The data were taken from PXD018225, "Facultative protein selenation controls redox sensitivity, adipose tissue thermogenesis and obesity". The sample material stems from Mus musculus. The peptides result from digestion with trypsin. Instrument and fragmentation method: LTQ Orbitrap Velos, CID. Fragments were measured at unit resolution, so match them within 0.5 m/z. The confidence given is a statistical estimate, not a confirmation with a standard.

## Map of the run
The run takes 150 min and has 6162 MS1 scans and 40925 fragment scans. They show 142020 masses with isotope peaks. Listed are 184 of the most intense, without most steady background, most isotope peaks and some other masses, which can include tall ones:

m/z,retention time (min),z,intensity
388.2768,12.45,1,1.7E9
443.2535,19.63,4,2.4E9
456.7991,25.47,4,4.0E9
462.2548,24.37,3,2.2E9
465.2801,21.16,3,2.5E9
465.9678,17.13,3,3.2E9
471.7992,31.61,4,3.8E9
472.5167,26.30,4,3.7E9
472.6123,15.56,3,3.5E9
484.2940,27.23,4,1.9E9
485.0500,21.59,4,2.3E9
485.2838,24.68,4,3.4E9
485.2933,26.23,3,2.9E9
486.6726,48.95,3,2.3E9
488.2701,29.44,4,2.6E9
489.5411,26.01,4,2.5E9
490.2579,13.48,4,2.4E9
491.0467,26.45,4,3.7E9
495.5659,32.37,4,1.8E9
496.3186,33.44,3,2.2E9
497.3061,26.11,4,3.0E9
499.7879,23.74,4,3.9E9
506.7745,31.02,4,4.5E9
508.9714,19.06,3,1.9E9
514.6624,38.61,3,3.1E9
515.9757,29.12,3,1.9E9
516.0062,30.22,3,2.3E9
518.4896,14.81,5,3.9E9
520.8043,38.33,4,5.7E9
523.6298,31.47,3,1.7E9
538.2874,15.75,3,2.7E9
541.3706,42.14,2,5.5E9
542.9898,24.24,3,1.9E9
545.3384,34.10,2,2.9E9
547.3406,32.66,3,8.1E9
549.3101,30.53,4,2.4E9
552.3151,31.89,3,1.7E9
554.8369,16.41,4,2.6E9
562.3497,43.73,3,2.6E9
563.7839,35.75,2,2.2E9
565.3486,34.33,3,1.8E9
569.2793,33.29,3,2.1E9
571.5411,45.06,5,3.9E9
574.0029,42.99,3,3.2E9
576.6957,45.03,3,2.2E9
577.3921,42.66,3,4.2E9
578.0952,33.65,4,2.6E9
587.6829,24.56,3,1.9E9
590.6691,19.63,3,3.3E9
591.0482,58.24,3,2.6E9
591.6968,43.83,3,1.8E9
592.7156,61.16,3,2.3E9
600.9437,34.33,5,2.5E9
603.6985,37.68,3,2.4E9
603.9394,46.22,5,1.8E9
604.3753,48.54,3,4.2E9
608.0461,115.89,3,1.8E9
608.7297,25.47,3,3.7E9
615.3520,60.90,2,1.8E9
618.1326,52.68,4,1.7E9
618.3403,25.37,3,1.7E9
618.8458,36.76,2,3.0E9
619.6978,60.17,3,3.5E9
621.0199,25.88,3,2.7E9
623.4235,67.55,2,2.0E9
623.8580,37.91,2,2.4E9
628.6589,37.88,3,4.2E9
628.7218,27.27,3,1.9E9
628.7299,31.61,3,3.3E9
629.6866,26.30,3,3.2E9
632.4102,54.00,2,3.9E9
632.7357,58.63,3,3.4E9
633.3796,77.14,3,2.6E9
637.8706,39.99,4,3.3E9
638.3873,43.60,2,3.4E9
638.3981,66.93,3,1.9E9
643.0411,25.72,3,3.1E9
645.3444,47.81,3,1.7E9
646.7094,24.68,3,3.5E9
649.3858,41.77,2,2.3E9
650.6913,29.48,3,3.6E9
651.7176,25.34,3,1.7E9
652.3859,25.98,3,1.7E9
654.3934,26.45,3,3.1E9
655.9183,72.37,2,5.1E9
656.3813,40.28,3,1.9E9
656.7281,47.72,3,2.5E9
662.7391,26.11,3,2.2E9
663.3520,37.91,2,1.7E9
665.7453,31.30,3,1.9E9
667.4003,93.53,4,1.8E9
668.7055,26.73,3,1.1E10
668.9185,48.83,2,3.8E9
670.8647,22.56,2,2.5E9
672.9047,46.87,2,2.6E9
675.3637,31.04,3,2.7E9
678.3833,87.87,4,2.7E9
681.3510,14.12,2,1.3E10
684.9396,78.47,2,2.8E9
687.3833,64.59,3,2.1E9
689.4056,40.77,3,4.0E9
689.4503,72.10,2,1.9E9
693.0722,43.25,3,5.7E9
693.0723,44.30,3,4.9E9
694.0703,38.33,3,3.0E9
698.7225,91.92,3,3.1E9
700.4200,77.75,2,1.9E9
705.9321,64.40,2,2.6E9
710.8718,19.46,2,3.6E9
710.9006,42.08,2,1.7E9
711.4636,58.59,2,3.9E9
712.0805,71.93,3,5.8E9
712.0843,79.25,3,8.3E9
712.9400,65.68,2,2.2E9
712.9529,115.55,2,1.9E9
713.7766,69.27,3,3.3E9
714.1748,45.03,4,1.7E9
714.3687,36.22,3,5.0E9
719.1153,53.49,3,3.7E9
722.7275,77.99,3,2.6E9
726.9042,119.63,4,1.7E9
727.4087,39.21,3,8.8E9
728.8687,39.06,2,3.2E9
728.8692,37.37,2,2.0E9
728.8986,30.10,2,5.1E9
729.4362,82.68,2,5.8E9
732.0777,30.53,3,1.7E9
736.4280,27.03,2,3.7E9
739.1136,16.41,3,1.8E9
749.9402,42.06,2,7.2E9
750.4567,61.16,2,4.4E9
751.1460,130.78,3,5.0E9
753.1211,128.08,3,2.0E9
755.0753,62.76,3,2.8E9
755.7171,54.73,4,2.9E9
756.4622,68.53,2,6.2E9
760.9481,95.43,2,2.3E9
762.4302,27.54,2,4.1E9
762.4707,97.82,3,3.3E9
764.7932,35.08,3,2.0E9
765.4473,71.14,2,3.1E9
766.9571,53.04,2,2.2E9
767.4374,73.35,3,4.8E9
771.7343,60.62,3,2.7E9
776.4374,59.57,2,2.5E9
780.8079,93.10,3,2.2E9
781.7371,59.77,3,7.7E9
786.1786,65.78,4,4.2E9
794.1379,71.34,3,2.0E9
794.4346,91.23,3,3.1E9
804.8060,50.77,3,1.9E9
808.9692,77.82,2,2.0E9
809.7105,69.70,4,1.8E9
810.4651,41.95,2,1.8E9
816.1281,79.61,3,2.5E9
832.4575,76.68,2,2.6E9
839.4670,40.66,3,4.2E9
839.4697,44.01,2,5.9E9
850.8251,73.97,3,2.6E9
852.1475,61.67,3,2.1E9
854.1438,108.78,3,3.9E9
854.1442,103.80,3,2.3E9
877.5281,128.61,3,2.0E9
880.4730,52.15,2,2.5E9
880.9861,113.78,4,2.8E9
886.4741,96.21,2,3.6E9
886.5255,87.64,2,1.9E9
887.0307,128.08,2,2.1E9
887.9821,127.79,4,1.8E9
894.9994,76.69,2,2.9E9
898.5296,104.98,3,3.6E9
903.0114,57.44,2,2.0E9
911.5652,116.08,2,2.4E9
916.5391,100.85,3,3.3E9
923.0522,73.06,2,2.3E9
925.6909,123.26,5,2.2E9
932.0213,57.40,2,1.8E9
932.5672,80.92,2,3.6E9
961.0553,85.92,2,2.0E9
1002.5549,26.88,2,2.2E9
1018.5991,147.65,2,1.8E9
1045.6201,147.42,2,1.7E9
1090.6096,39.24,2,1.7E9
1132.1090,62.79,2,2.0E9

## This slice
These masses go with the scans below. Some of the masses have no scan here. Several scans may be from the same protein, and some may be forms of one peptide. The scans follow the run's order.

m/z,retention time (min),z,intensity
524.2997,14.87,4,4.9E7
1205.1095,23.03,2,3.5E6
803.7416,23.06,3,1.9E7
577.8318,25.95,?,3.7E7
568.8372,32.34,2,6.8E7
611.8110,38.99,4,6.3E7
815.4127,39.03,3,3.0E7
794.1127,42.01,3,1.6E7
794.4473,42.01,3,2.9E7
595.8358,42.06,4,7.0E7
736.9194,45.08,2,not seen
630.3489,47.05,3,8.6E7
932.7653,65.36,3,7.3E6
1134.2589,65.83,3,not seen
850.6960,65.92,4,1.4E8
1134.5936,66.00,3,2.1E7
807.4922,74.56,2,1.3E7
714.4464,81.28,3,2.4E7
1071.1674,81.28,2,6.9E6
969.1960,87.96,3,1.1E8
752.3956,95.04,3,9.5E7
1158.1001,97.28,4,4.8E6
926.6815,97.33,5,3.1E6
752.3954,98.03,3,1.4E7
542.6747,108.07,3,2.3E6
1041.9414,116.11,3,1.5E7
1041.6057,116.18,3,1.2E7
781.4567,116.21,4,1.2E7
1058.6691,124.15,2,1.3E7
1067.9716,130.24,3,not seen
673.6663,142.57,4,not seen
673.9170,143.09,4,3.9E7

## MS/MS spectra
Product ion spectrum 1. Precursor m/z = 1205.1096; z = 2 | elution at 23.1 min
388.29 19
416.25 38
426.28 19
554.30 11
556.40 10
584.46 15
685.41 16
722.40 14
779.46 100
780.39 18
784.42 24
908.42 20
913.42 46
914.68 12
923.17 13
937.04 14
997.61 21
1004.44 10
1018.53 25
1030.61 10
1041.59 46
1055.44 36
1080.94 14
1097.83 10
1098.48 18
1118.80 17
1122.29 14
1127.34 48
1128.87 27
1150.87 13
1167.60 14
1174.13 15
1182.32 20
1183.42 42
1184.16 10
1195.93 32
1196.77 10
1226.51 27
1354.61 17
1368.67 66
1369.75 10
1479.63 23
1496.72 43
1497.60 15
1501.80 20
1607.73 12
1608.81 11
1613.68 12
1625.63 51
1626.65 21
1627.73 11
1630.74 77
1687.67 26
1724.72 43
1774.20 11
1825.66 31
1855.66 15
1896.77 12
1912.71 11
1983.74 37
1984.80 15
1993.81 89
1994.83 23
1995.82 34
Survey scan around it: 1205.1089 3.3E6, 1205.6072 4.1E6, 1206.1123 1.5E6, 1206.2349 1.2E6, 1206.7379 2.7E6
Assigned peaks: 426.28 y4 | 554.30 y6 | 722.40 y8 | 779.46 y9 | 908.42 y10 | 1055.44 y11 | 1183.42 y12 | 1368.67 y14 | 1496.72 y15 | 1625.63 y16 | 1724.72 y17 | 1825.66 y18 | 1896.77 y19 | 1993.81 y20 | 997.61 y20^2 | 416.25 b2 | 584.46 b4 | 685.41 b5 | 784.42 b6 | 913.42 b7 | 1041.59 b8 | 1098.48 b9 | 1226.51 b10 | 1354.61 b11 | 1501.80 b12 | 1630.74 b13 | 1687.67 b14 | 1855.66 b16 | 1912.71 b17 | 1983.74 b18 | 1479.63 y15-17 | 1607.73 y16-18 | 1613.68 b13-17 | 388.29 a2 | 1195.93 p-18^2 | 780.39 y9 isotope | 1369.75 y14 isotope | 1497.60 y15 isotope | 1608.81 y16-18 isotope | 1626.65 y16 isotope | 1984.80 b18 isotope | 1994.83 y20 isotope
Interpretation: [TMT6plex]-GEPATVEQGQQFEGPAGAPGPR 99%
Source protein: Collagen type V alpha 3 chain (Col5a3, Q9JLI2)

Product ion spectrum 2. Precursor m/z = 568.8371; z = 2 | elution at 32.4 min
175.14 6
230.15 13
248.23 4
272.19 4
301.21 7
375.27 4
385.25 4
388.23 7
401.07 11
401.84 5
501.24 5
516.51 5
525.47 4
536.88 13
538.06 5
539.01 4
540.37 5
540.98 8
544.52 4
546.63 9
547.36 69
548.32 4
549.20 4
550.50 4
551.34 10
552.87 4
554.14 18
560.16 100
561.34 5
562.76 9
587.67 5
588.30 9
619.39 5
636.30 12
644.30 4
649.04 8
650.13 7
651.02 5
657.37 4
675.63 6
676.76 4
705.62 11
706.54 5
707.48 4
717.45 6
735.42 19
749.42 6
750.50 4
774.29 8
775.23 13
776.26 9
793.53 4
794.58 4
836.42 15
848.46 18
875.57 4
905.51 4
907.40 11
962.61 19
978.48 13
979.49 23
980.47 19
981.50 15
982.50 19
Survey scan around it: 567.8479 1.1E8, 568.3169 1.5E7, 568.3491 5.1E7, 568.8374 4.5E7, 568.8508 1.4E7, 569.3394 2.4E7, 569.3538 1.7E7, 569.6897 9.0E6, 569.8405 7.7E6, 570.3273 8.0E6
Assigned peaks: 175.14 y1 | 549.20 y4 | 636.30 y5 | 749.42 y6 | 375.27 y6^2 | 836.42 y7 | 301.21 b1 | 388.23 b2 | 501.24 b3 | 588.30 b4 | 735.42 b5 | 848.46 b6 | 962.61 b7 | 272.19 y2-17 | 385.25 y3-17 | 717.45 b5-18 | 560.16 p-18^2 | 750.50 y6 isotope
Interpretation: [TMT6plex]-ASLSFLNR 99%
Source protein: Palmitoyl-protein thioesterase ABHD10, mitochondrial (Abhd10, Q6PE15)

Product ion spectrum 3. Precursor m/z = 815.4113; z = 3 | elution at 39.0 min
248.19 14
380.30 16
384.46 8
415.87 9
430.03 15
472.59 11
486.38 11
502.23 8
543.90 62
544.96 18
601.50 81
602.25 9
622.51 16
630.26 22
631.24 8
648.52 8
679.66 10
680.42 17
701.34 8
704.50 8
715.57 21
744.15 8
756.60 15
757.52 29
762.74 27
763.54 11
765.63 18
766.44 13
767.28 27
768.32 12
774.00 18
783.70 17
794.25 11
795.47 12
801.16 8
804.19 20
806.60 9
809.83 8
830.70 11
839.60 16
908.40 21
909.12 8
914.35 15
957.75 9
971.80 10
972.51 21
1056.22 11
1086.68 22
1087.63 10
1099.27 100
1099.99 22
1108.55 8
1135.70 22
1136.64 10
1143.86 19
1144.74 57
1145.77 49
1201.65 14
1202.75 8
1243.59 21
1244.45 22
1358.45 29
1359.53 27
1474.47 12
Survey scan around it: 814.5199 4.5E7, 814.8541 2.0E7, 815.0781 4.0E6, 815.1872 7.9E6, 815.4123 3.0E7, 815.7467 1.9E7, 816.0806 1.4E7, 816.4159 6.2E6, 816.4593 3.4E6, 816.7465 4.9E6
Assigned peaks: 914.35 y6 | 1243.59 y9 | 622.51 y9^2 | 1358.45 y10 | 679.66 y10^2 | 744.15 y11^2 | 430.03 b2 | 543.90 b7^2 | 601.50 b8^2 | 765.63 b11^2 | 1359.53 y10 isotope
Interpretation: [TMT6plex]-EAENFHEDDDVDVRPAK[TMT6plex] 85%; else another sequence or form 15%
Source protein: Nexilin (Nexn, Q7TPW1)

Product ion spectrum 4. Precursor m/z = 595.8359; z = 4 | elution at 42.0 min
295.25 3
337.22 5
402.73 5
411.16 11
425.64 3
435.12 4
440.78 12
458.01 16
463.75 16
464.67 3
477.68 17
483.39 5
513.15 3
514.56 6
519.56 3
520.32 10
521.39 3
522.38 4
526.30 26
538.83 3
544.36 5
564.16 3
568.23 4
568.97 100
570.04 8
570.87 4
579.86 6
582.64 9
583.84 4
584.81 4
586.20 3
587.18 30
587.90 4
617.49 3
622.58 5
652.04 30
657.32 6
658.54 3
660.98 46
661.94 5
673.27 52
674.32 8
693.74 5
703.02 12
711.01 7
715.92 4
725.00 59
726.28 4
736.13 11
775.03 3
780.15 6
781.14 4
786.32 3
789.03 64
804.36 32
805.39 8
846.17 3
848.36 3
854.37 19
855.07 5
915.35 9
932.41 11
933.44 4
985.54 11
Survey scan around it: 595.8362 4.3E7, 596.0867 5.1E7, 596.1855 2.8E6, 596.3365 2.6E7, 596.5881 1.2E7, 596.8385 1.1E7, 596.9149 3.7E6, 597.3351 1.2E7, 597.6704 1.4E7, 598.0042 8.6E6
Assigned peaks: 411.16 y3 | 673.27 y5 | 804.36 y6 | 932.41 y7 | 544.36 b4 | 657.32 b5 | 463.75 b7^2 | 568.97 b9^2 | 617.49 b10^2 | 660.98 b11^2 | 725.00 b12^2 | 789.03 b13^2 | 854.37 b14^2 | 985.54 b16^2 | 703.02 b17^3 | 736.13 b18^3 | 786.32 y6-18 | 915.35 y7-17 | 652.04 b11-18^2 | 526.30 y4 or b4-18 | 674.32 y5 isotope | 805.39 y6 isotope | 933.44 y7 isotope
Interpretation: [TMT6plex]-VSGALIRPLPSQQMFDHVR 99%
Source protein: Protein disulfide-isomerase TMX3 (Tmx3, Q8BXZ1)

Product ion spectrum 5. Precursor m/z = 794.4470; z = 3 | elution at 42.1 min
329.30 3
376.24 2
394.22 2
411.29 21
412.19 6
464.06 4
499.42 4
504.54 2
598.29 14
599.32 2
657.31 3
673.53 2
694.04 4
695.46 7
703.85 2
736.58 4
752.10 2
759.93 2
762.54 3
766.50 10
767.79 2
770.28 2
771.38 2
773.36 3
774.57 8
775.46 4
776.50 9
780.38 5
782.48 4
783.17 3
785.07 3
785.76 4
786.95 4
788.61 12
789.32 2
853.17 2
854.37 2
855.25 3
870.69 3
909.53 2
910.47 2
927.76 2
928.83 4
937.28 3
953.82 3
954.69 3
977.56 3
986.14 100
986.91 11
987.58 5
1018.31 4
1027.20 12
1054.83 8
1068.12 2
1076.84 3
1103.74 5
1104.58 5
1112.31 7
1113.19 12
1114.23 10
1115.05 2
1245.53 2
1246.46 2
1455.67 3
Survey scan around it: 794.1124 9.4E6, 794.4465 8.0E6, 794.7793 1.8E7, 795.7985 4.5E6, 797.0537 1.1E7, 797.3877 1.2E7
Assigned peaks: 411.29 y3 | 673.53 y5 | 1245.53 y10 | 1455.67 y12 | 1027.20 y18^2 | 329.30 b1 | 657.31 b5 | 855.25 b14^2 | 986.14 b16^2 | 1054.83 b17^2 | 909.53 b7-17 | 788.61 p-18^3 | 412.19 y3 isotope | 1246.46 y10 isotope
Interpretation: [TMT6plex]-VSGALIRPLPSQQ[Deamidated]MFDHVR 30%; else [TMT6plex]-VSGALIRPLPSQ[Deamidated]QMFDHVR 30%; else [TMT6plex]-VSGALIRPLPSQQMFDHVR at M+1 30%
The extra dalton could be deamidation or an isotope peak.
Source protein: Protein disulfide-isomerase TMX3 (Tmx3, Q8BXZ1)

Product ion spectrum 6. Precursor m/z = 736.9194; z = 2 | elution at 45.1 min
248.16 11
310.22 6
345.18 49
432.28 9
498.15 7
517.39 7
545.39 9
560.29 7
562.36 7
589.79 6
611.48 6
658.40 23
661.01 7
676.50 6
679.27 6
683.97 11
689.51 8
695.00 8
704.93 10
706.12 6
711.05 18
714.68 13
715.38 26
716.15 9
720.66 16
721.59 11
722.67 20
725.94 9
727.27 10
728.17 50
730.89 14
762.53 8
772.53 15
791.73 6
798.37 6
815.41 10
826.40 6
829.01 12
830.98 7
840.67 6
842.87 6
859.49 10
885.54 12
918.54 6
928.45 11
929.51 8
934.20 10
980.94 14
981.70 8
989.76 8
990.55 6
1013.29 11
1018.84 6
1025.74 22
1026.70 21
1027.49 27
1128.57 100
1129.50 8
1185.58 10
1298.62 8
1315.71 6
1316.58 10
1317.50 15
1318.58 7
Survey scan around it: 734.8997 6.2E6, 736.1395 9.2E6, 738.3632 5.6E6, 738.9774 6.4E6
Assigned peaks: 815.41 y7 | 928.45 y8 | 1128.57 y10 | 432.28 b2 | 545.39 b3 | 658.40 b4 | 772.53 b5 | 885.54 b6 | 1185.58 b9 | 1298.62 b10 | 798.37 y7-17 | 517.39 a3 | 345.18 y3 or b1 | 728.17 p-18^2 | 929.51 y8 isotope | 1129.50 y10 isotope
Interpretation: [TMT6plex]-DSLINLQN[Deamidated]GIR 90%
Source protein: Protein Aster-B (Gramd1b, Q80TI0)

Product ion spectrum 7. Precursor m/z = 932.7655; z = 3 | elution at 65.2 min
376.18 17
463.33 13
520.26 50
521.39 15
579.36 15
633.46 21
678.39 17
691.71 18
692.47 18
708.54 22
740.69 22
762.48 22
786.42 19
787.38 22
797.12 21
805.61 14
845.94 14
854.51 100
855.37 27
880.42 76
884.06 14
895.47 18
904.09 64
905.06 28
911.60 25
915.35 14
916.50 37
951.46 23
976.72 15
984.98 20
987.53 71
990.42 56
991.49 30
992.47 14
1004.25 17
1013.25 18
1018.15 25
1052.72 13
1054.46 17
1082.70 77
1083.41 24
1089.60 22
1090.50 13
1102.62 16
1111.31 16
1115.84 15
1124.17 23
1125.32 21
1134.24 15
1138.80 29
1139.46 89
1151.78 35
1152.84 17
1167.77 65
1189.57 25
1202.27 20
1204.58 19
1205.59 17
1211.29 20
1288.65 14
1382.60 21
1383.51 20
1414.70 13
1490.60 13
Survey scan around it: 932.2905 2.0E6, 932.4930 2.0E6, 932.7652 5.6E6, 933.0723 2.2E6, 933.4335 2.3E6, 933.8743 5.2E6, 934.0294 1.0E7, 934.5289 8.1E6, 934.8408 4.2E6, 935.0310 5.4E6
Assigned peaks: 376.18 y1 | 463.33 y2 | 520.26 y3 | 633.46 y4 | 762.48 y5 | 990.42 y6 | 1089.60 y7 | 1204.58 y8 | 1414.70 y10 | 880.42 y13^2 | 1382.60 b9 | 691.71 b9^2 | 740.69 b10^2 | 797.12 b11^2 | 854.51 b12^2 | 904.09 b13^2 | 1018.15 b14^2 | 1082.70 b15^2 | 1139.46 b16^2 | 1167.77 b17^2 | 1211.29 b18^2 | 521.39 y3 isotope | 991.49 y6 isotope | 1090.50 y7 isotope | 1205.59 y8 isotope | 1383.51 b9 isotope
Interpretation: [TMT6plex]-HTGC[Nethylmaleimide]C[Nethylmaleimide]GDNDPIDVC[Nethylmaleimide]EIGSK[TMT6plex] 99%
Source protein: Inorganic pyrophosphatase (Ppa1, Q9D819)

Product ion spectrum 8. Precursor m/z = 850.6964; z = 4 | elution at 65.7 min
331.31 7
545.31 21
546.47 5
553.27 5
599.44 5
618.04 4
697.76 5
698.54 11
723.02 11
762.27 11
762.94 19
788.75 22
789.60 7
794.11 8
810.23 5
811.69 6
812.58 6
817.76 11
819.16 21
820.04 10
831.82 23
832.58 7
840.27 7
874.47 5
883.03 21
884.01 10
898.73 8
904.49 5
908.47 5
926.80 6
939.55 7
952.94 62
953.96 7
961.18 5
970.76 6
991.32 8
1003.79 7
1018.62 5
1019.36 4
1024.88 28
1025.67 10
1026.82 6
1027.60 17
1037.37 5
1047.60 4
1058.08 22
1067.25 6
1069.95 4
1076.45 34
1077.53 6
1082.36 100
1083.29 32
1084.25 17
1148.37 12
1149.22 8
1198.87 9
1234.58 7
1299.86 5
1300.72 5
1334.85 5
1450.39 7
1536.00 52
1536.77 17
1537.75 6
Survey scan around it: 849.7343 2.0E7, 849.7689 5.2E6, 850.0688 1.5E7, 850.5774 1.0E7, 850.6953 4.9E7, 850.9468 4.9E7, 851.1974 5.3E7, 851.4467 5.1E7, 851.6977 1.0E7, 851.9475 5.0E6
Assigned peaks: 331.31 y2 | 553.27 y10^2 | 1234.58 y11 | 618.04 y11^2 | 1003.79 y18^2 | 788.75 y19^3 | 831.82 y20^3 | 952.94 y23^3 | 1024.88 y25^3 | 545.31 b3 | 908.47 b6 | 1037.37 b7 | 819.16 b10^2 | 1148.37 b16^2 | 1198.87 b17^2 | 1299.86 b19^2 | 546.47 b3 isotope
Interpretation: [TMT6plex]-VTDYAEEK[TMT6plex]EIQSSNLETAMSVIGDRR 99%
Source protein: Huntingtin-interacting protein K (Hypk, Q9CR41)

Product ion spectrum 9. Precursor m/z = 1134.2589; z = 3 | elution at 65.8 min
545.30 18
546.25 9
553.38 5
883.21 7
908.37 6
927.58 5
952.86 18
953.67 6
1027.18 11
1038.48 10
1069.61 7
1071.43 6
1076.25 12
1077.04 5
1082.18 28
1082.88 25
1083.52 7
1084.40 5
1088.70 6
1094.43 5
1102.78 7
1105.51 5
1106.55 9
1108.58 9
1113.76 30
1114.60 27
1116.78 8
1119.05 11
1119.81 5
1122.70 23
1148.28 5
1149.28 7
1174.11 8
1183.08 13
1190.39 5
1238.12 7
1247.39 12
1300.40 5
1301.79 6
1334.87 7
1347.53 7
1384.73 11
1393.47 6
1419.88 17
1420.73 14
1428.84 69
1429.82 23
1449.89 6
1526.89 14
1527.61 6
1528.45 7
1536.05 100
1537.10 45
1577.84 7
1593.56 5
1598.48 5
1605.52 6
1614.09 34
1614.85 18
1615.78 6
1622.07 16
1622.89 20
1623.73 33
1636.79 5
Assigned peaks: 1105.51 y10 | 553.38 y10^2 | 1347.53 y12 | 952.86 y23^3 | 545.30 b3 | 908.37 b6 | 1636.79 b10 | 1027.18 b14^2 | 1083.52 b15^2 | 1148.28 b16^2 | 1076.25 b25^3
Interpretation: [TMT6plex]-VTDYAEEK[TMT6plex]EIQSSNLETAMSVIGDRR at M+1 70%; else [TMT6plex]-VTDYAEEK[TMT6plex]EIQSSN[Deamidated]LETAMSVIGDRR 10%; else another sequence or form 20%
The extra dalton could be deamidation or an isotope peak.
Source protein: Huntingtin-interacting protein K (Hypk, Q9CR41), if the peptide is right

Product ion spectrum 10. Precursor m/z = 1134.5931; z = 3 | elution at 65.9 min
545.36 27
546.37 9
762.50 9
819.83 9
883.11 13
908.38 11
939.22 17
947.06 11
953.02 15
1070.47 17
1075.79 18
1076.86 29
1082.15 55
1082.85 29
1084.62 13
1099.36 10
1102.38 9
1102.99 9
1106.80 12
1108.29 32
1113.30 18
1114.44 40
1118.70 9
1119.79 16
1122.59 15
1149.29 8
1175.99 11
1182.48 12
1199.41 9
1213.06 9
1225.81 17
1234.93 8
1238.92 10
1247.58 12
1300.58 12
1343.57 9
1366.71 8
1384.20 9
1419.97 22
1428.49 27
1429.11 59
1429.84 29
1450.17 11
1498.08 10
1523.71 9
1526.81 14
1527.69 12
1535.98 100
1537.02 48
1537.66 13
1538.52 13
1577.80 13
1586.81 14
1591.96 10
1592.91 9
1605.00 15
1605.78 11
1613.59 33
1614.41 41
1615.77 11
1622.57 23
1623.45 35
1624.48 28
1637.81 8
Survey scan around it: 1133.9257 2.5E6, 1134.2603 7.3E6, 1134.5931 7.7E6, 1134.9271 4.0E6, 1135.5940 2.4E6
Assigned peaks: 939.22 y17^2 | 1182.48 y19^2 | 1428.49 y23^2 | 545.36 b3 | 908.38 b6 | 1523.71 b9 | 762.50 b9^2 | 1343.57 b20^2 | 1613.59 b25^2 | 546.37 b3 isotope
Interpretation: [TMT6plex]-VTDYAEEK[TMT6plex]EIQSSNLETAMSVIGDRR at M+2 60%; else [TMT6plex]-VTDYAEEK[TMT6plex]EIQSSN[Deamidated]LETAMSVIGDRR at M+1 10%; else another sequence or form 30%
The extra dalton could be deamidation or an isotope peak.
Source protein: Huntingtin-interacting protein K (Hypk, Q9CR41), if the peptide is right

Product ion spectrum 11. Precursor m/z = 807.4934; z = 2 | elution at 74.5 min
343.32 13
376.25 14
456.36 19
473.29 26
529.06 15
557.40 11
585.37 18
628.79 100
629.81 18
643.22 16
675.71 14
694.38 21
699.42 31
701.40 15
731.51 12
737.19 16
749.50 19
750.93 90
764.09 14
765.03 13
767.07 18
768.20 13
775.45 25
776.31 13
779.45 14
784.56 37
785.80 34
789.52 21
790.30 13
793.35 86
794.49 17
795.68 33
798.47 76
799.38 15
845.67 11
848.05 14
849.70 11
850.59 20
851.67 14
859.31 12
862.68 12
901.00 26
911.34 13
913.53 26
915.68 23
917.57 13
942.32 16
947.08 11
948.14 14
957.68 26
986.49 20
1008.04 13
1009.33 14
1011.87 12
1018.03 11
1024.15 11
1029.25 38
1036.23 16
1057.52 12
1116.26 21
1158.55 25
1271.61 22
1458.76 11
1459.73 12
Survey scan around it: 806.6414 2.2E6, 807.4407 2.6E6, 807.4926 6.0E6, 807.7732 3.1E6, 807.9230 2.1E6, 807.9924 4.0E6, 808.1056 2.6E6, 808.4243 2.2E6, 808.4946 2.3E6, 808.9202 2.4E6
Assigned peaks: 376.25 y1 | 473.29 y2 | 701.40 y3 | 915.68 y5 | 986.49 y6 | 1057.52 y7 | 1158.55 y8 | 1271.61 y9 | 343.32 b1 | 456.36 b2 | 557.40 b3 | 699.42 b5 | 913.53 b7 | 798.47 p-18^2
Interpretation: [TMT6plex]-ILTAALTC[Nethylmaleimide]PK[TMT6plex] 99%
Source protein: DENN domain-containing protein 4C (Dennd4c, A6H8H2)

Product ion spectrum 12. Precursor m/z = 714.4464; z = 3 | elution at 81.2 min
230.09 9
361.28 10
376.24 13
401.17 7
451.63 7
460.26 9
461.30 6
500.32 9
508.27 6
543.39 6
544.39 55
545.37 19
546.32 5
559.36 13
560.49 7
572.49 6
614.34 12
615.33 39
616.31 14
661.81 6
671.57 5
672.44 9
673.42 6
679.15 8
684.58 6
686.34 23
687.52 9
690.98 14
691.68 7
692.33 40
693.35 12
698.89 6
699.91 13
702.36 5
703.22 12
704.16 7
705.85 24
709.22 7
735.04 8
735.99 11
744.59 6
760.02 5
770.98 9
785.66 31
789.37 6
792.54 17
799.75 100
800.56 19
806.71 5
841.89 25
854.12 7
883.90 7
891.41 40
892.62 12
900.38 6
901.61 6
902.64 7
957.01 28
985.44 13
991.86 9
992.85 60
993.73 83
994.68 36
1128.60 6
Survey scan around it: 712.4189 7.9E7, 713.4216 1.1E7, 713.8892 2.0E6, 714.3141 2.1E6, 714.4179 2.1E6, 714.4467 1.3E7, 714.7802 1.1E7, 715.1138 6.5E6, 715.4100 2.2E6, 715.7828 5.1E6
Assigned peaks: 376.24 y1 | 544.39 y3 | 901.61 y4 | 1128.60 y6 | 679.15 y7^2 | 841.89 y10^2 | 891.41 y11^2 | 361.28 b1 | 460.26 b2 | 559.36 b3 | 672.44 b4 | 785.66 b5 | 799.75 b9^2 | 545.37 y3 isotope
Interpretation: [TMT6plex]-MVVLLC[Nethylmaleimide]NLK[TMT6plex]PAK[TMT6plex] 99%
Source protein: Aminoacyl tRNA synthase complex-interacting multifunctional protein 1 (Aimp1, P31230)

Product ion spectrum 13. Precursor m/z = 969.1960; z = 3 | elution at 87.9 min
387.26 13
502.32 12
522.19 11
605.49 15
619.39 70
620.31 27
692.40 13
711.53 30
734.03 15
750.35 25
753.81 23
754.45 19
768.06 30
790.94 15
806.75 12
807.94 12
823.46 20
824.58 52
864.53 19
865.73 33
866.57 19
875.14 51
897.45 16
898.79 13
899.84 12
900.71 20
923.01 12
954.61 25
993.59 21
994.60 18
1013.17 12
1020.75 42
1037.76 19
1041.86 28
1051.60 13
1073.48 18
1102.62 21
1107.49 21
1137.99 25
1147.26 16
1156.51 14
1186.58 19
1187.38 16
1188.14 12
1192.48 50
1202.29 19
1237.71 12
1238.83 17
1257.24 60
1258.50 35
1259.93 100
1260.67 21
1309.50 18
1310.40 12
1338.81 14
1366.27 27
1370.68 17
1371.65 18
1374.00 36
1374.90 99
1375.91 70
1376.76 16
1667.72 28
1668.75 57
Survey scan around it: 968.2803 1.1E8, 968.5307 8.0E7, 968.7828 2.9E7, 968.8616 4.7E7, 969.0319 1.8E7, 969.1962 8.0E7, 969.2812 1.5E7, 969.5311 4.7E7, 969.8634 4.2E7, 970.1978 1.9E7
Assigned peaks: 387.26 y3 | 502.32 y4 | 993.59 y8 | 1156.51 y9 | 1370.68 y11 | 1667.72 y14 | 1013.17 y15^2 | 1041.86 y16^2 | 1107.49 y17^2 | 1192.48 y19^2 | 522.19 b2 | 692.40 b4 | 823.46 b5 | 1237.71 b7 | 619.39 b7^2 | 711.53 b9^2 | 768.06 b10^2 | 824.58 b11^2 | 875.14 b12^2 | 1020.75 b14^2 | 1137.99 b16^2 | 1202.29 b17^2 | 1259.93 b18^2 | 1309.50 b19^2
Interpretation: [TMT6plex]-YEGLMGK[TMT6plex]PSILTYQYAEDVIR at M+1 85%; else [TMT6plex]-YEGLMGK[TMT6plex]PSILTYQ[Deamidated]YAEDVIR 15%
The extra dalton could be deamidation or an isotope peak.
Source protein: Haloacid dehalogenase-like hydrolase domain-containing 5 (Hdhd5, Q91WM2)

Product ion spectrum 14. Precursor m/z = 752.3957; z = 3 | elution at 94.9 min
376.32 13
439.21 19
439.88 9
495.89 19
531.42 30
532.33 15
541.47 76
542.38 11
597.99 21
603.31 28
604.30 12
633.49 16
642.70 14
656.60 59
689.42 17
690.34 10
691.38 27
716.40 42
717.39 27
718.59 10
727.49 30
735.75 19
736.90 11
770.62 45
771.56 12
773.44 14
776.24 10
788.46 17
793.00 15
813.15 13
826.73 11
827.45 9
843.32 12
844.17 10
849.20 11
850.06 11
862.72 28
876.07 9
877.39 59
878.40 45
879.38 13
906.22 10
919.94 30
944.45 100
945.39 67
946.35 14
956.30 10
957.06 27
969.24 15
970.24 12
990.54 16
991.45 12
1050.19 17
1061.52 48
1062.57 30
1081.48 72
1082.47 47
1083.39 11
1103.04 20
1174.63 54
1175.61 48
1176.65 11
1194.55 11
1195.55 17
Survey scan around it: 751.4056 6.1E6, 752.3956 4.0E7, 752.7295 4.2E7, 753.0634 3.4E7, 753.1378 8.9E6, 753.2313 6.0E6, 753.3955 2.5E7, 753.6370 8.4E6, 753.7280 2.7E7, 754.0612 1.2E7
Assigned peaks: 603.31 y6 | 716.40 y7 | 944.45 y8 | 1081.48 y9 | 541.47 y9^2 | 1194.55 y10 | 597.99 y10^2 | 633.49 y11^2 | 689.42 b4 | 877.39 b6 | 990.54 b7 | 1061.52 b8 | 1174.63 b9 | 656.60 b10^2 | 770.62 b11^2 | 862.72 b13^2 | 919.94 b14^2 | 969.24 b15^2 | 604.30 y6 isotope | 945.39 y8 isotope | 991.45 b7 isotope | 1062.57 b8 isotope | 1082.47 y9 isotope | 1175.61 b9 isotope
Interpretation: [TMT6plex]-NPTFMGLALHC[Nethylmaleimide]IANVGSR 99%
Source protein: AP-2 complex subunit alpha-2 (Ap2a2, P17427)

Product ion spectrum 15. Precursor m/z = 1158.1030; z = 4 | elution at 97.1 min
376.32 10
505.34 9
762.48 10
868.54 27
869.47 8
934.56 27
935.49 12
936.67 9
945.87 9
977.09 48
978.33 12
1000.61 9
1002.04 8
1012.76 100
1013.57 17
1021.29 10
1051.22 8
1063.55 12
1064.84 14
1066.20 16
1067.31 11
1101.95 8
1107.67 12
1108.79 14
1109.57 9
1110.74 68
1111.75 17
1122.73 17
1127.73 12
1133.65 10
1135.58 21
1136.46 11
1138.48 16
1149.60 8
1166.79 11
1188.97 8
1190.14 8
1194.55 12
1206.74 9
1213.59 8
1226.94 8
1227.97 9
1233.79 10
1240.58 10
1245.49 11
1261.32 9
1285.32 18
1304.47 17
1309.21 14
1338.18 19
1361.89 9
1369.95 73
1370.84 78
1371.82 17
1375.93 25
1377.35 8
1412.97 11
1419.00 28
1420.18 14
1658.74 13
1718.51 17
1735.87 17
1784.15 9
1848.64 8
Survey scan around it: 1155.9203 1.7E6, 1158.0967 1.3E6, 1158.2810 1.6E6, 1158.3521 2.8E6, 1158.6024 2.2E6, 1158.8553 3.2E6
Assigned peaks: 376.32 y1 | 505.34 y2 | 762.48 y5 | 934.56 y7 | 1063.55 y8 | 1194.55 y9 | 945.87 y15^2 | 977.09 b15^2 | 1012.76 b16^2 | 1110.74 b18^2 | 1227.97 b20^2 | 1285.32 b21^2 | 1369.95 b23^2 | 1419.00 b24^2 | 1718.51 b29^2 | 1784.15 b30^2 | 1848.64 b31^2 | 935.49 y7 isotope
Interpretation: [TMT6plex]-K[TMT6plex]SITNSTLTSTGSSEAPVSFDGLPLEEEVMEGDGSLEK[TMT6plex] 90%
Source protein: Protein Aster-B (Gramd1b, Q80TI0)

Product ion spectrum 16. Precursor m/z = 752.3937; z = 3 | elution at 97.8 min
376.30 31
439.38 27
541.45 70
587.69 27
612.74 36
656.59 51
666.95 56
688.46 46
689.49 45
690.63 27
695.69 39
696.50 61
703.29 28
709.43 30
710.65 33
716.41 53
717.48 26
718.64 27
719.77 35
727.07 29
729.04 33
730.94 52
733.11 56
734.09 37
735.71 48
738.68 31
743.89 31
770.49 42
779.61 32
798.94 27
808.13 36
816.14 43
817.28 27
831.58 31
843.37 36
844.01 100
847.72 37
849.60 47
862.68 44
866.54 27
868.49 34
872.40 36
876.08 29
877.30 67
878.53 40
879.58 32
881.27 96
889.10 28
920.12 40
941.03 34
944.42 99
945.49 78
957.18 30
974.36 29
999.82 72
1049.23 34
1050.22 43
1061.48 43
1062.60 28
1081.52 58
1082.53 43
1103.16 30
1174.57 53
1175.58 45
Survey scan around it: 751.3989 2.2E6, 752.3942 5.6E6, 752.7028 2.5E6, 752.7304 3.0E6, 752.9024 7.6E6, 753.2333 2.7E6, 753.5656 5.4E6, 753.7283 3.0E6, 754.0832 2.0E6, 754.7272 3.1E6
Same precursor as scan 14, but 3 min later. Shared peaks include scan 14's b9, b10^2, b11^2, b13^2, y7, y8, y9 and y9^2.
Assigned peaks: 716.41 y7 | 944.42 y8 | 1081.52 y9 | 541.45 y9^2 | 718.64 y13^2 | 439.38 b6^2 | 1061.48 b8 | 1174.57 b9 | 587.69 b9^2 | 656.59 b10^2 | 770.49 b11^2 | 862.68 b13^2 | 709.43 y13-18^2 | 717.48 y7 isotope | 1062.60 b8 isotope | 1082.53 y9 isotope | 1175.58 b9 isotope
Interpretation: [TMT6plex]-NPTFMGLALHC[Nethylmaleimide]IANVGSR 90%
Source protein: AP-2 complex subunit alpha-2 (Ap2a2, P17427)

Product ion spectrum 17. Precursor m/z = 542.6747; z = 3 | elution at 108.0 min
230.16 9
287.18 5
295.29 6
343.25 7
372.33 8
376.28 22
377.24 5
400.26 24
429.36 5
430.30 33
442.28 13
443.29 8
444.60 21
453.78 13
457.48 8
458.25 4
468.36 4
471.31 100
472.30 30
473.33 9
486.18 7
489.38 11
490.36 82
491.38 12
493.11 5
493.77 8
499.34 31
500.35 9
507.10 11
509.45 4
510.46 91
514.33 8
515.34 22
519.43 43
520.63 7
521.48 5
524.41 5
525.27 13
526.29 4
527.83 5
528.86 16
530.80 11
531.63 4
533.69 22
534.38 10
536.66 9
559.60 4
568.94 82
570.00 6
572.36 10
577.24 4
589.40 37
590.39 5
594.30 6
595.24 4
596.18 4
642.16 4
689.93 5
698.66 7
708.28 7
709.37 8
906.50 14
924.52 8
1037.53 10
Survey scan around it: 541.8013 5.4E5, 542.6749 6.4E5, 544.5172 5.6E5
Assigned peaks: 376.28 y1 | 589.40 y3 | 295.29 y3^2 | 924.52 b6 | 1037.53 b7 | 519.43 b7^2 | 572.36 y3-17 | 906.50 b6-18 | 453.78 b6-18^2 | 510.46 b7-18^2 | 490.36 y2 or b2 | 568.94 y8^2 or b8^2 | 536.66 p-18^3 | 590.39 y3 isotope
Interpretation: [TMT6plex]-FLLFSSLVNK[TMT6plex] 99%
Source protein: BOS complex subunit NOMO1 (Nomo1, Q6GQT9)

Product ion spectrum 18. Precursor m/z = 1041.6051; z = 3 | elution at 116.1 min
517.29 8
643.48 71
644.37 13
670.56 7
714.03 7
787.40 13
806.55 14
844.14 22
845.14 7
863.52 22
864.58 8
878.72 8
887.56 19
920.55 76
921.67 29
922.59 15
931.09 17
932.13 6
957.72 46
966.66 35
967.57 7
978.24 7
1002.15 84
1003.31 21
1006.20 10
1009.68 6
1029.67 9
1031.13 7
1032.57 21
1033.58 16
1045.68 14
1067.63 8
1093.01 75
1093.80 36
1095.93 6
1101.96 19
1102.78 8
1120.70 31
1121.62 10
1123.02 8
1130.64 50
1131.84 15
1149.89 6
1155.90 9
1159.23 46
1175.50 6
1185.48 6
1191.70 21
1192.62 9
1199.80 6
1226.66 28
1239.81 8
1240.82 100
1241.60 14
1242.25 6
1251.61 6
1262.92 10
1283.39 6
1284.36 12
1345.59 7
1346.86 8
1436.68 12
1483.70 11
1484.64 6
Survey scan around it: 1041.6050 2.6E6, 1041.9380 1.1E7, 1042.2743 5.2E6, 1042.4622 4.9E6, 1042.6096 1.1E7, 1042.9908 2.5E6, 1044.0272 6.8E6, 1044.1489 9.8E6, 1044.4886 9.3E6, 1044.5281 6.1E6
Assigned peaks: 643.48 y4 | 806.55 y5 | 863.52 y6 | 920.55 y7 | 1033.58 y8 | 1120.70 y9 | 1191.70 y10 | 1436.68 y13 | 1032.57 b5 | 1226.66 b7 | 670.56 b8^2 | 714.03 b9^2 | 787.40 b10^2 | 844.14 b11^2 | 887.56 b12^2 | 931.09 b13^2 | 966.66 b14^2 | 1002.15 b15^2 | 1045.68 b16^2 | 1101.96 b17^2 | 1130.64 b18^2 | 1159.23 b19^2 | 1240.82 b20^2 | 878.72 b12-18^2 | 957.72 b14-18^2 | 517.29 y8^2 or b5^2 | 644.37 y4 isotope | 864.58 y6 isotope | 921.67 y7 isotope | 1121.62 y9 isotope | 1192.62 y10 isotope
Interpretation: [TMT6plex]-NISMK[TMT6plex]PPISFLSSAASLGGYPLGK[TMT6plex] 99%
Source protein: Pleckstrin homology-like domain family B member 2 (Phldb2, Q8K1N2)

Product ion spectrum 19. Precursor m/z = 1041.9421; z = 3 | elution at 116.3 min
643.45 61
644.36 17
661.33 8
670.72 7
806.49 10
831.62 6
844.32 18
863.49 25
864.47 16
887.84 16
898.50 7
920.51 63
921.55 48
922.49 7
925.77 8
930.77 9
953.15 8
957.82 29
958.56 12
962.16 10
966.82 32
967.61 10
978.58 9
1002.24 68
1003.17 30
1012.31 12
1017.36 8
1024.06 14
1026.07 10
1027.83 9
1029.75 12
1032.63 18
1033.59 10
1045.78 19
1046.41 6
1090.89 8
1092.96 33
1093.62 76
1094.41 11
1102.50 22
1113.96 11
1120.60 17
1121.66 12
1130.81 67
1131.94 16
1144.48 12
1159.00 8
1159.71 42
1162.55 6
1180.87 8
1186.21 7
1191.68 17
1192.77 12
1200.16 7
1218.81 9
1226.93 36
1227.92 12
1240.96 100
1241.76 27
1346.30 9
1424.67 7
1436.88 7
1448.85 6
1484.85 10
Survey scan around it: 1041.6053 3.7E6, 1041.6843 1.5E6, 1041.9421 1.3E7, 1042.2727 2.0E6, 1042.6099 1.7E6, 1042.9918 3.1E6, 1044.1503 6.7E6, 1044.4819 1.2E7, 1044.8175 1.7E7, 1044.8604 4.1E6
Assigned peaks: 643.45 y4 | 806.49 y5 | 863.49 y6 | 920.51 y7 | 1033.59 y8 | 1120.60 y9 | 1191.68 y10 | 1436.88 y13 | 1046.41 y19^2 | 1032.63 b5 | 887.84 b12^2 | 966.82 b14^2 | 1002.24 b15^2 | 1045.78 b16^2 | 1130.81 b18^2 | 1159.00 b19^2 | 1240.96 b20^2 | 1093.62 b17-18^2 or b17-17^2 | 644.36 y4 isotope | 864.47 y6 isotope | 1121.66 y9 isotope | 1192.77 y10 isotope
Interpretation: [TMT6plex]-NISMK[TMT6plex]PPISFLSSAASLGGYPLGK[TMT6plex] at M+1 98%
Source protein: Pleckstrin homology-like domain family B member 2 (Phldb2, Q8K1N2)

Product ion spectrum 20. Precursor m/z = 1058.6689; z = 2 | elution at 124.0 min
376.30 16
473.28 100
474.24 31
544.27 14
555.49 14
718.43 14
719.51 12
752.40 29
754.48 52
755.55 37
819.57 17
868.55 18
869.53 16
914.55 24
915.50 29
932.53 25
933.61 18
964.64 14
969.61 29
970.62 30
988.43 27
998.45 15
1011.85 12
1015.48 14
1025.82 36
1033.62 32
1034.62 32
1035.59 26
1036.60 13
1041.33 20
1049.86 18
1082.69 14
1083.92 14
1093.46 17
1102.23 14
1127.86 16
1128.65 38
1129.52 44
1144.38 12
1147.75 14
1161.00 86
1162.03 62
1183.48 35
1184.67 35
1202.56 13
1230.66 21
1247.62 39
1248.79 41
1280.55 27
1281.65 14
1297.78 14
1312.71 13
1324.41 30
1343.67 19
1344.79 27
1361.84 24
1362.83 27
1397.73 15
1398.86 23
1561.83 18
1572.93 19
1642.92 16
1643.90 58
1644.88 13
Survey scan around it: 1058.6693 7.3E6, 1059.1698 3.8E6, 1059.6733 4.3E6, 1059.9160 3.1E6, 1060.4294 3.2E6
Assigned peaks: 376.30 y1 | 473.28 y2 | 544.27 y3 | 754.48 y5 | 869.53 y6 | 970.62 y7 | 1184.67 y9 | 1297.78 y10 | 1398.86 y11 | 1561.83 y12 | 555.49 b3 | 718.43 b4 | 819.57 b5 | 932.53 b6 | 1033.62 b7 | 1247.62 b9 | 1362.83 b10 | 1572.93 b12 | 1643.90 b13 | 914.55 b6-18 | 1128.65 b8-18 | 1344.79 b10-18 | 1049.86 p-18^2 | 474.24 y2 isotope | 933.61 b6 isotope | 1644.88 b13 isotope
Interpretation: [TMT6plex]-VILYTITLTN[Deamidated]PLAPK[TMT6plex] 45%; else [TMT6plex]-VILYTITLTNPLAPK[TMT6plex] at M+1 45%
The extra dalton could be deamidation or an isotope peak.
Source protein: Protein Aster-B (Gramd1b, Q80TI0)

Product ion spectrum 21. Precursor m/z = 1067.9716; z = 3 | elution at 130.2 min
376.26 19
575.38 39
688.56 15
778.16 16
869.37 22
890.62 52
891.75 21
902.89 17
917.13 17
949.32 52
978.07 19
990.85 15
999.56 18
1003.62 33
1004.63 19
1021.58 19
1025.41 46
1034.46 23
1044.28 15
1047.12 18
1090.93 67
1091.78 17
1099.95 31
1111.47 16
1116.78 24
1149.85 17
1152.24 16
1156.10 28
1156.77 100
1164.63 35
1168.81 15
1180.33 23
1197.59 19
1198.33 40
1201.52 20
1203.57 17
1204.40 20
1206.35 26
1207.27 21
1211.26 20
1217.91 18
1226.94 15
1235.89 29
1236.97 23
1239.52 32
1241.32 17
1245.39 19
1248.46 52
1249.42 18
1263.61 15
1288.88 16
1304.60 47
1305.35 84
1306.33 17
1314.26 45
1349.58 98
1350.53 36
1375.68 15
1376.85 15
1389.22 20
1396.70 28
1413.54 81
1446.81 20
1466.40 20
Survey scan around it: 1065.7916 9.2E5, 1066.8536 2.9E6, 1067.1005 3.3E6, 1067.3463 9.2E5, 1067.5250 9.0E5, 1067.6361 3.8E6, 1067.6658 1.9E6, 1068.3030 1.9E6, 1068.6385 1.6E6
Assigned peaks: 376.26 y1 | 575.38 y3 | 688.56 y4 | 890.62 y6 | 1003.62 y7 | 1116.78 y8 | 1203.57 y9 | 1304.60 y10 | 1375.68 y11 | 1446.81 y12 | 778.16 b12^2 | 949.32 b16^2 | 999.56 b17^2 | 1099.95 b19^2 | 1156.10 b20^2 | 1314.26 b23^2 | 1349.58 b24^2 | 1413.54 b25^2 | 1248.46 b22-18^2 | 1090.93 y19^2 or b19-18^2 | 891.75 y6 isotope | 1004.63 y7 isotope | 1376.85 y11 isotope
Interpretation: [TMT6plex]-VVHLLNDQHLGVVTAATSLITTLAQK[TMT6plex] at M+1 75%; else [TMT6plex]-VVHLLN[Deamidated]DQHLGVVTAATSLITTLAQK[TMT6plex] 20%
The extra dalton could be deamidation or an isotope peak.
Source protein: AP-2 complex subunit alpha-2 (Ap2a2, P17427)

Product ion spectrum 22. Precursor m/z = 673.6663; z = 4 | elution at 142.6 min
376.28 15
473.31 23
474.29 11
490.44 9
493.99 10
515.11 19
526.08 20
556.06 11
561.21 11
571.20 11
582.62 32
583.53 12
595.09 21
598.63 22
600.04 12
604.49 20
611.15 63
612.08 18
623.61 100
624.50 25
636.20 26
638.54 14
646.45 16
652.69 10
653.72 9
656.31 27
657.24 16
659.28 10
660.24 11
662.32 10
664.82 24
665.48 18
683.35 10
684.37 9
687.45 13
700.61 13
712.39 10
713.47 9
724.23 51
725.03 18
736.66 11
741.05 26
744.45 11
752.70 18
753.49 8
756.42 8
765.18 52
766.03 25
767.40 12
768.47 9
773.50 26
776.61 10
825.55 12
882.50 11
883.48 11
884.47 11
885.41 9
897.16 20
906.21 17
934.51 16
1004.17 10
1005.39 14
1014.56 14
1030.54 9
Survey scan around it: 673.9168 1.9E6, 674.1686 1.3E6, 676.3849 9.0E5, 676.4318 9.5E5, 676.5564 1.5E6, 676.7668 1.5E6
Assigned peaks: 376.28 y1 | 473.31 y2 | 683.35 y4 | 736.66 y11^2 | 765.18 y12^2 | 712.39 b5 | 825.55 b6 | 882.50 b7 | 582.62 b10^2 | 611.15 b11^2 | 724.23 b13^2 | 752.70 b14^2 | 1005.39 b18^2 | 665.48 y4-18
Interpretation: [TMT6plex]-QLGLALGPALGLLGDSFRPLPK[TMT6plex] 99%
Source protein: Collagen type V alpha 3 chain (Col5a3, Q9JLI2)

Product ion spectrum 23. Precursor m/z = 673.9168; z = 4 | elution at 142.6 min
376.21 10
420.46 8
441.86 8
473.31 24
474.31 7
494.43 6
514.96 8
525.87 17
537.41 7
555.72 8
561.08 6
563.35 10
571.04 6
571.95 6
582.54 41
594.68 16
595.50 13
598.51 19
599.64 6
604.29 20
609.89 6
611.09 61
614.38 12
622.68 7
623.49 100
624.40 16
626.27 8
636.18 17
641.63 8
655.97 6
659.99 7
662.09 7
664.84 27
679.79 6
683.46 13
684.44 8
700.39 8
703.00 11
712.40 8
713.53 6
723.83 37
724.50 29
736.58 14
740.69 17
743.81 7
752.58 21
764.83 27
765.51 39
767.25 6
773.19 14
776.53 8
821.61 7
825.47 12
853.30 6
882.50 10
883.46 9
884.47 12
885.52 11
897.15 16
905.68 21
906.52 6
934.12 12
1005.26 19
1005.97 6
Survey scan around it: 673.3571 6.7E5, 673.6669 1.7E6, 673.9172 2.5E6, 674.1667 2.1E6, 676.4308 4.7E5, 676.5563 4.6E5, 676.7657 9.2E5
Assigned peaks: 376.21 y1 | 473.31 y2 | 683.46 y4 | 420.46 y5^2 | 537.41 y7^2 | 736.58 y11^2 | 764.83 y12^2 | 905.68 y15^2 | 604.29 y15^3 | 934.12 y16^2 | 712.40 b5 | 825.47 b6 | 882.50 b7 | 582.54 b10^2 | 611.09 b11^2 | 723.83 b13^2 | 752.58 b14^2 | 1005.26 b18^2 | 474.31 y2 isotope | 684.44 y4 isotope
Interpretation: [TMT6plex]-QLGLALGPALGLLGDSFRPLPK[TMT6plex] at M+1 99%
Source protein: Collagen type V alpha 3 chain (Col5a3, Q9JLI2)

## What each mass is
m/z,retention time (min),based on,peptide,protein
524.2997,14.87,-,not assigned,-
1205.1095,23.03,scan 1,[TMT6plex]-GEPATVEQGQQFEGPAGAPGPR,Col5a3
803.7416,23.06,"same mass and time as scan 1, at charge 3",[TMT6plex]-GEPATVEQGQQFEGPAGAPGPR,Col5a3
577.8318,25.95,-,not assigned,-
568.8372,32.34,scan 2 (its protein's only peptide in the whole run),[TMT6plex]-ASLSFLNR,Abhd10 (rests on one peptide)
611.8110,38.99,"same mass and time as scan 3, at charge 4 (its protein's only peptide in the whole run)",[TMT6plex]-EAENFHEDDDVDVRPAK[TMT6plex],Nexn (rests on one peptide)
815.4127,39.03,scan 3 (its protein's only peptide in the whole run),[TMT6plex]-EAENFHEDDDVDVRPAK[TMT6plex],Nexn (rests on one peptide)
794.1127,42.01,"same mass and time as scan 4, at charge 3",[TMT6plex]-VSGALIRPLPSQQMFDHVR,Tmx3
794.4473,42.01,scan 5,[TMT6plex]-VSGALIRPLPSQQ[Deamidated]MFDHVR (uncertain),Tmx3
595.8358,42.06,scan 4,[TMT6plex]-VSGALIRPLPSQQMFDHVR,Tmx3
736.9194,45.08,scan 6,[TMT6plex]-DSLINLQN[Deamidated]GIR,Gramd1b
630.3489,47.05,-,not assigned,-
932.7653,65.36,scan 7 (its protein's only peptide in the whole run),[TMT6plex]-HTGC[Nethylmaleimide]C[Nethylmaleimide]GDNDPIDVC[Nethylmaleimide]EIGSK[TMT6plex],Ppa1 (rests on one peptide)
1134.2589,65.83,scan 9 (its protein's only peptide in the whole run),[TMT6plex]-VTDYAEEK[TMT6plex]EIQSSNLETAMSVIGDRR at M+1 (uncertain),"Hypk, if the peptide is right (rests on one peptide)"
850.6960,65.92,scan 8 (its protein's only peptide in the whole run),[TMT6plex]-VTDYAEEK[TMT6plex]EIQSSNLETAMSVIGDRR,Hypk (rests on one peptide)
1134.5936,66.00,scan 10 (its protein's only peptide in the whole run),[TMT6plex]-VTDYAEEK[TMT6plex]EIQSSNLETAMSVIGDRR at M+2 (uncertain),"Hypk, if the peptide is right (rests on one peptide)"
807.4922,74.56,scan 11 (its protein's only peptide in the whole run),[TMT6plex]-ILTAALTC[Nethylmaleimide]PK[TMT6plex],Dennd4c (rests on one peptide)
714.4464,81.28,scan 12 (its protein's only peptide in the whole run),[TMT6plex]-MVVLLC[Nethylmaleimide]NLK[TMT6plex]PAK[TMT6plex],Aimp1 (rests on one peptide)
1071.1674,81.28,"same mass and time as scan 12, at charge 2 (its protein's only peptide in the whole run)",[TMT6plex]-MVVLLC[Nethylmaleimide]NLK[TMT6plex]PAK[TMT6plex],Aimp1 (rests on one peptide)
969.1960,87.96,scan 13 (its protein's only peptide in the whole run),[TMT6plex]-YEGLMGK[TMT6plex]PSILTYQYAEDVIR at M+1,Hdhd5 (rests on one peptide)
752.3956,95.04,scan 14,[TMT6plex]-NPTFMGLALHC[Nethylmaleimide]IANVGSR,Ap2a2
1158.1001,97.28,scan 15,[TMT6plex]-K[TMT6plex]SITNSTLTSTGSSEAPVSFDGLPLEEEVMEGDGSLEK[TMT6plex],Gramd1b
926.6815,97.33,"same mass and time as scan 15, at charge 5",[TMT6plex]-K[TMT6plex]SITNSTLTSTGSSEAPVSFDGLPLEEEVMEGDGSLEK[TMT6plex],Gramd1b
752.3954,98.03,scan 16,[TMT6plex]-NPTFMGLALHC[Nethylmaleimide]IANVGSR,Ap2a2
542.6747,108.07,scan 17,[TMT6plex]-FLLFSSLVNK[TMT6plex],Nomo1
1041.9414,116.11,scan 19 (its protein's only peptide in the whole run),[TMT6plex]-NISMK[TMT6plex]PPISFLSSAASLGGYPLGK[TMT6plex] at M+1,Phldb2 (rests on one peptide)
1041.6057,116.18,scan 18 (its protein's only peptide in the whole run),[TMT6plex]-NISMK[TMT6plex]PPISFLSSAASLGGYPLGK[TMT6plex],Phldb2 (rests on one peptide)
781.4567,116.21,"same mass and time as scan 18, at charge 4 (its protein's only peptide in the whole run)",[TMT6plex]-NISMK[TMT6plex]PPISFLSSAASLGGYPLGK[TMT6plex],Phldb2 (rests on one peptide)
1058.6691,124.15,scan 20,[TMT6plex]-VILYTITLTN[Deamidated]PLAPK[TMT6plex] (uncertain),Gramd1b
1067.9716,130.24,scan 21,[TMT6plex]-VVHLLNDQHLGVVTAATSLITTLAQK[TMT6plex] at M+1 (uncertain),Ap2a2
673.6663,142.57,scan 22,[TMT6plex]-QLGLALGPALGLLGDSFRPLPK[TMT6plex],Col5a3
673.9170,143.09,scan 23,[TMT6plex]-QLGLALGPALGLLGDSFRPLPK[TMT6plex] at M+1,Col5a3

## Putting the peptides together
- Scans 1, 22 and 23: 2 peptides of Collagen type V alpha 3 chain (Col5a3, Q9JLI2). These scans cover residues 118-139 and 378-399 of its 1739 residues.
- Scans 6, 15 and 20: 3 peptides of Protein Aster-B (Gramd1b, Q80TI0). These scans cover residues 280-317, 427-441 and 712-722 of its 738 residues.
- Scans 14, 16 and 21: 2 peptides of AP-2 complex subunit alpha-2 (Ap2a2, P17427). These scans cover residues 124-141 and 192-217 of its 938 residues.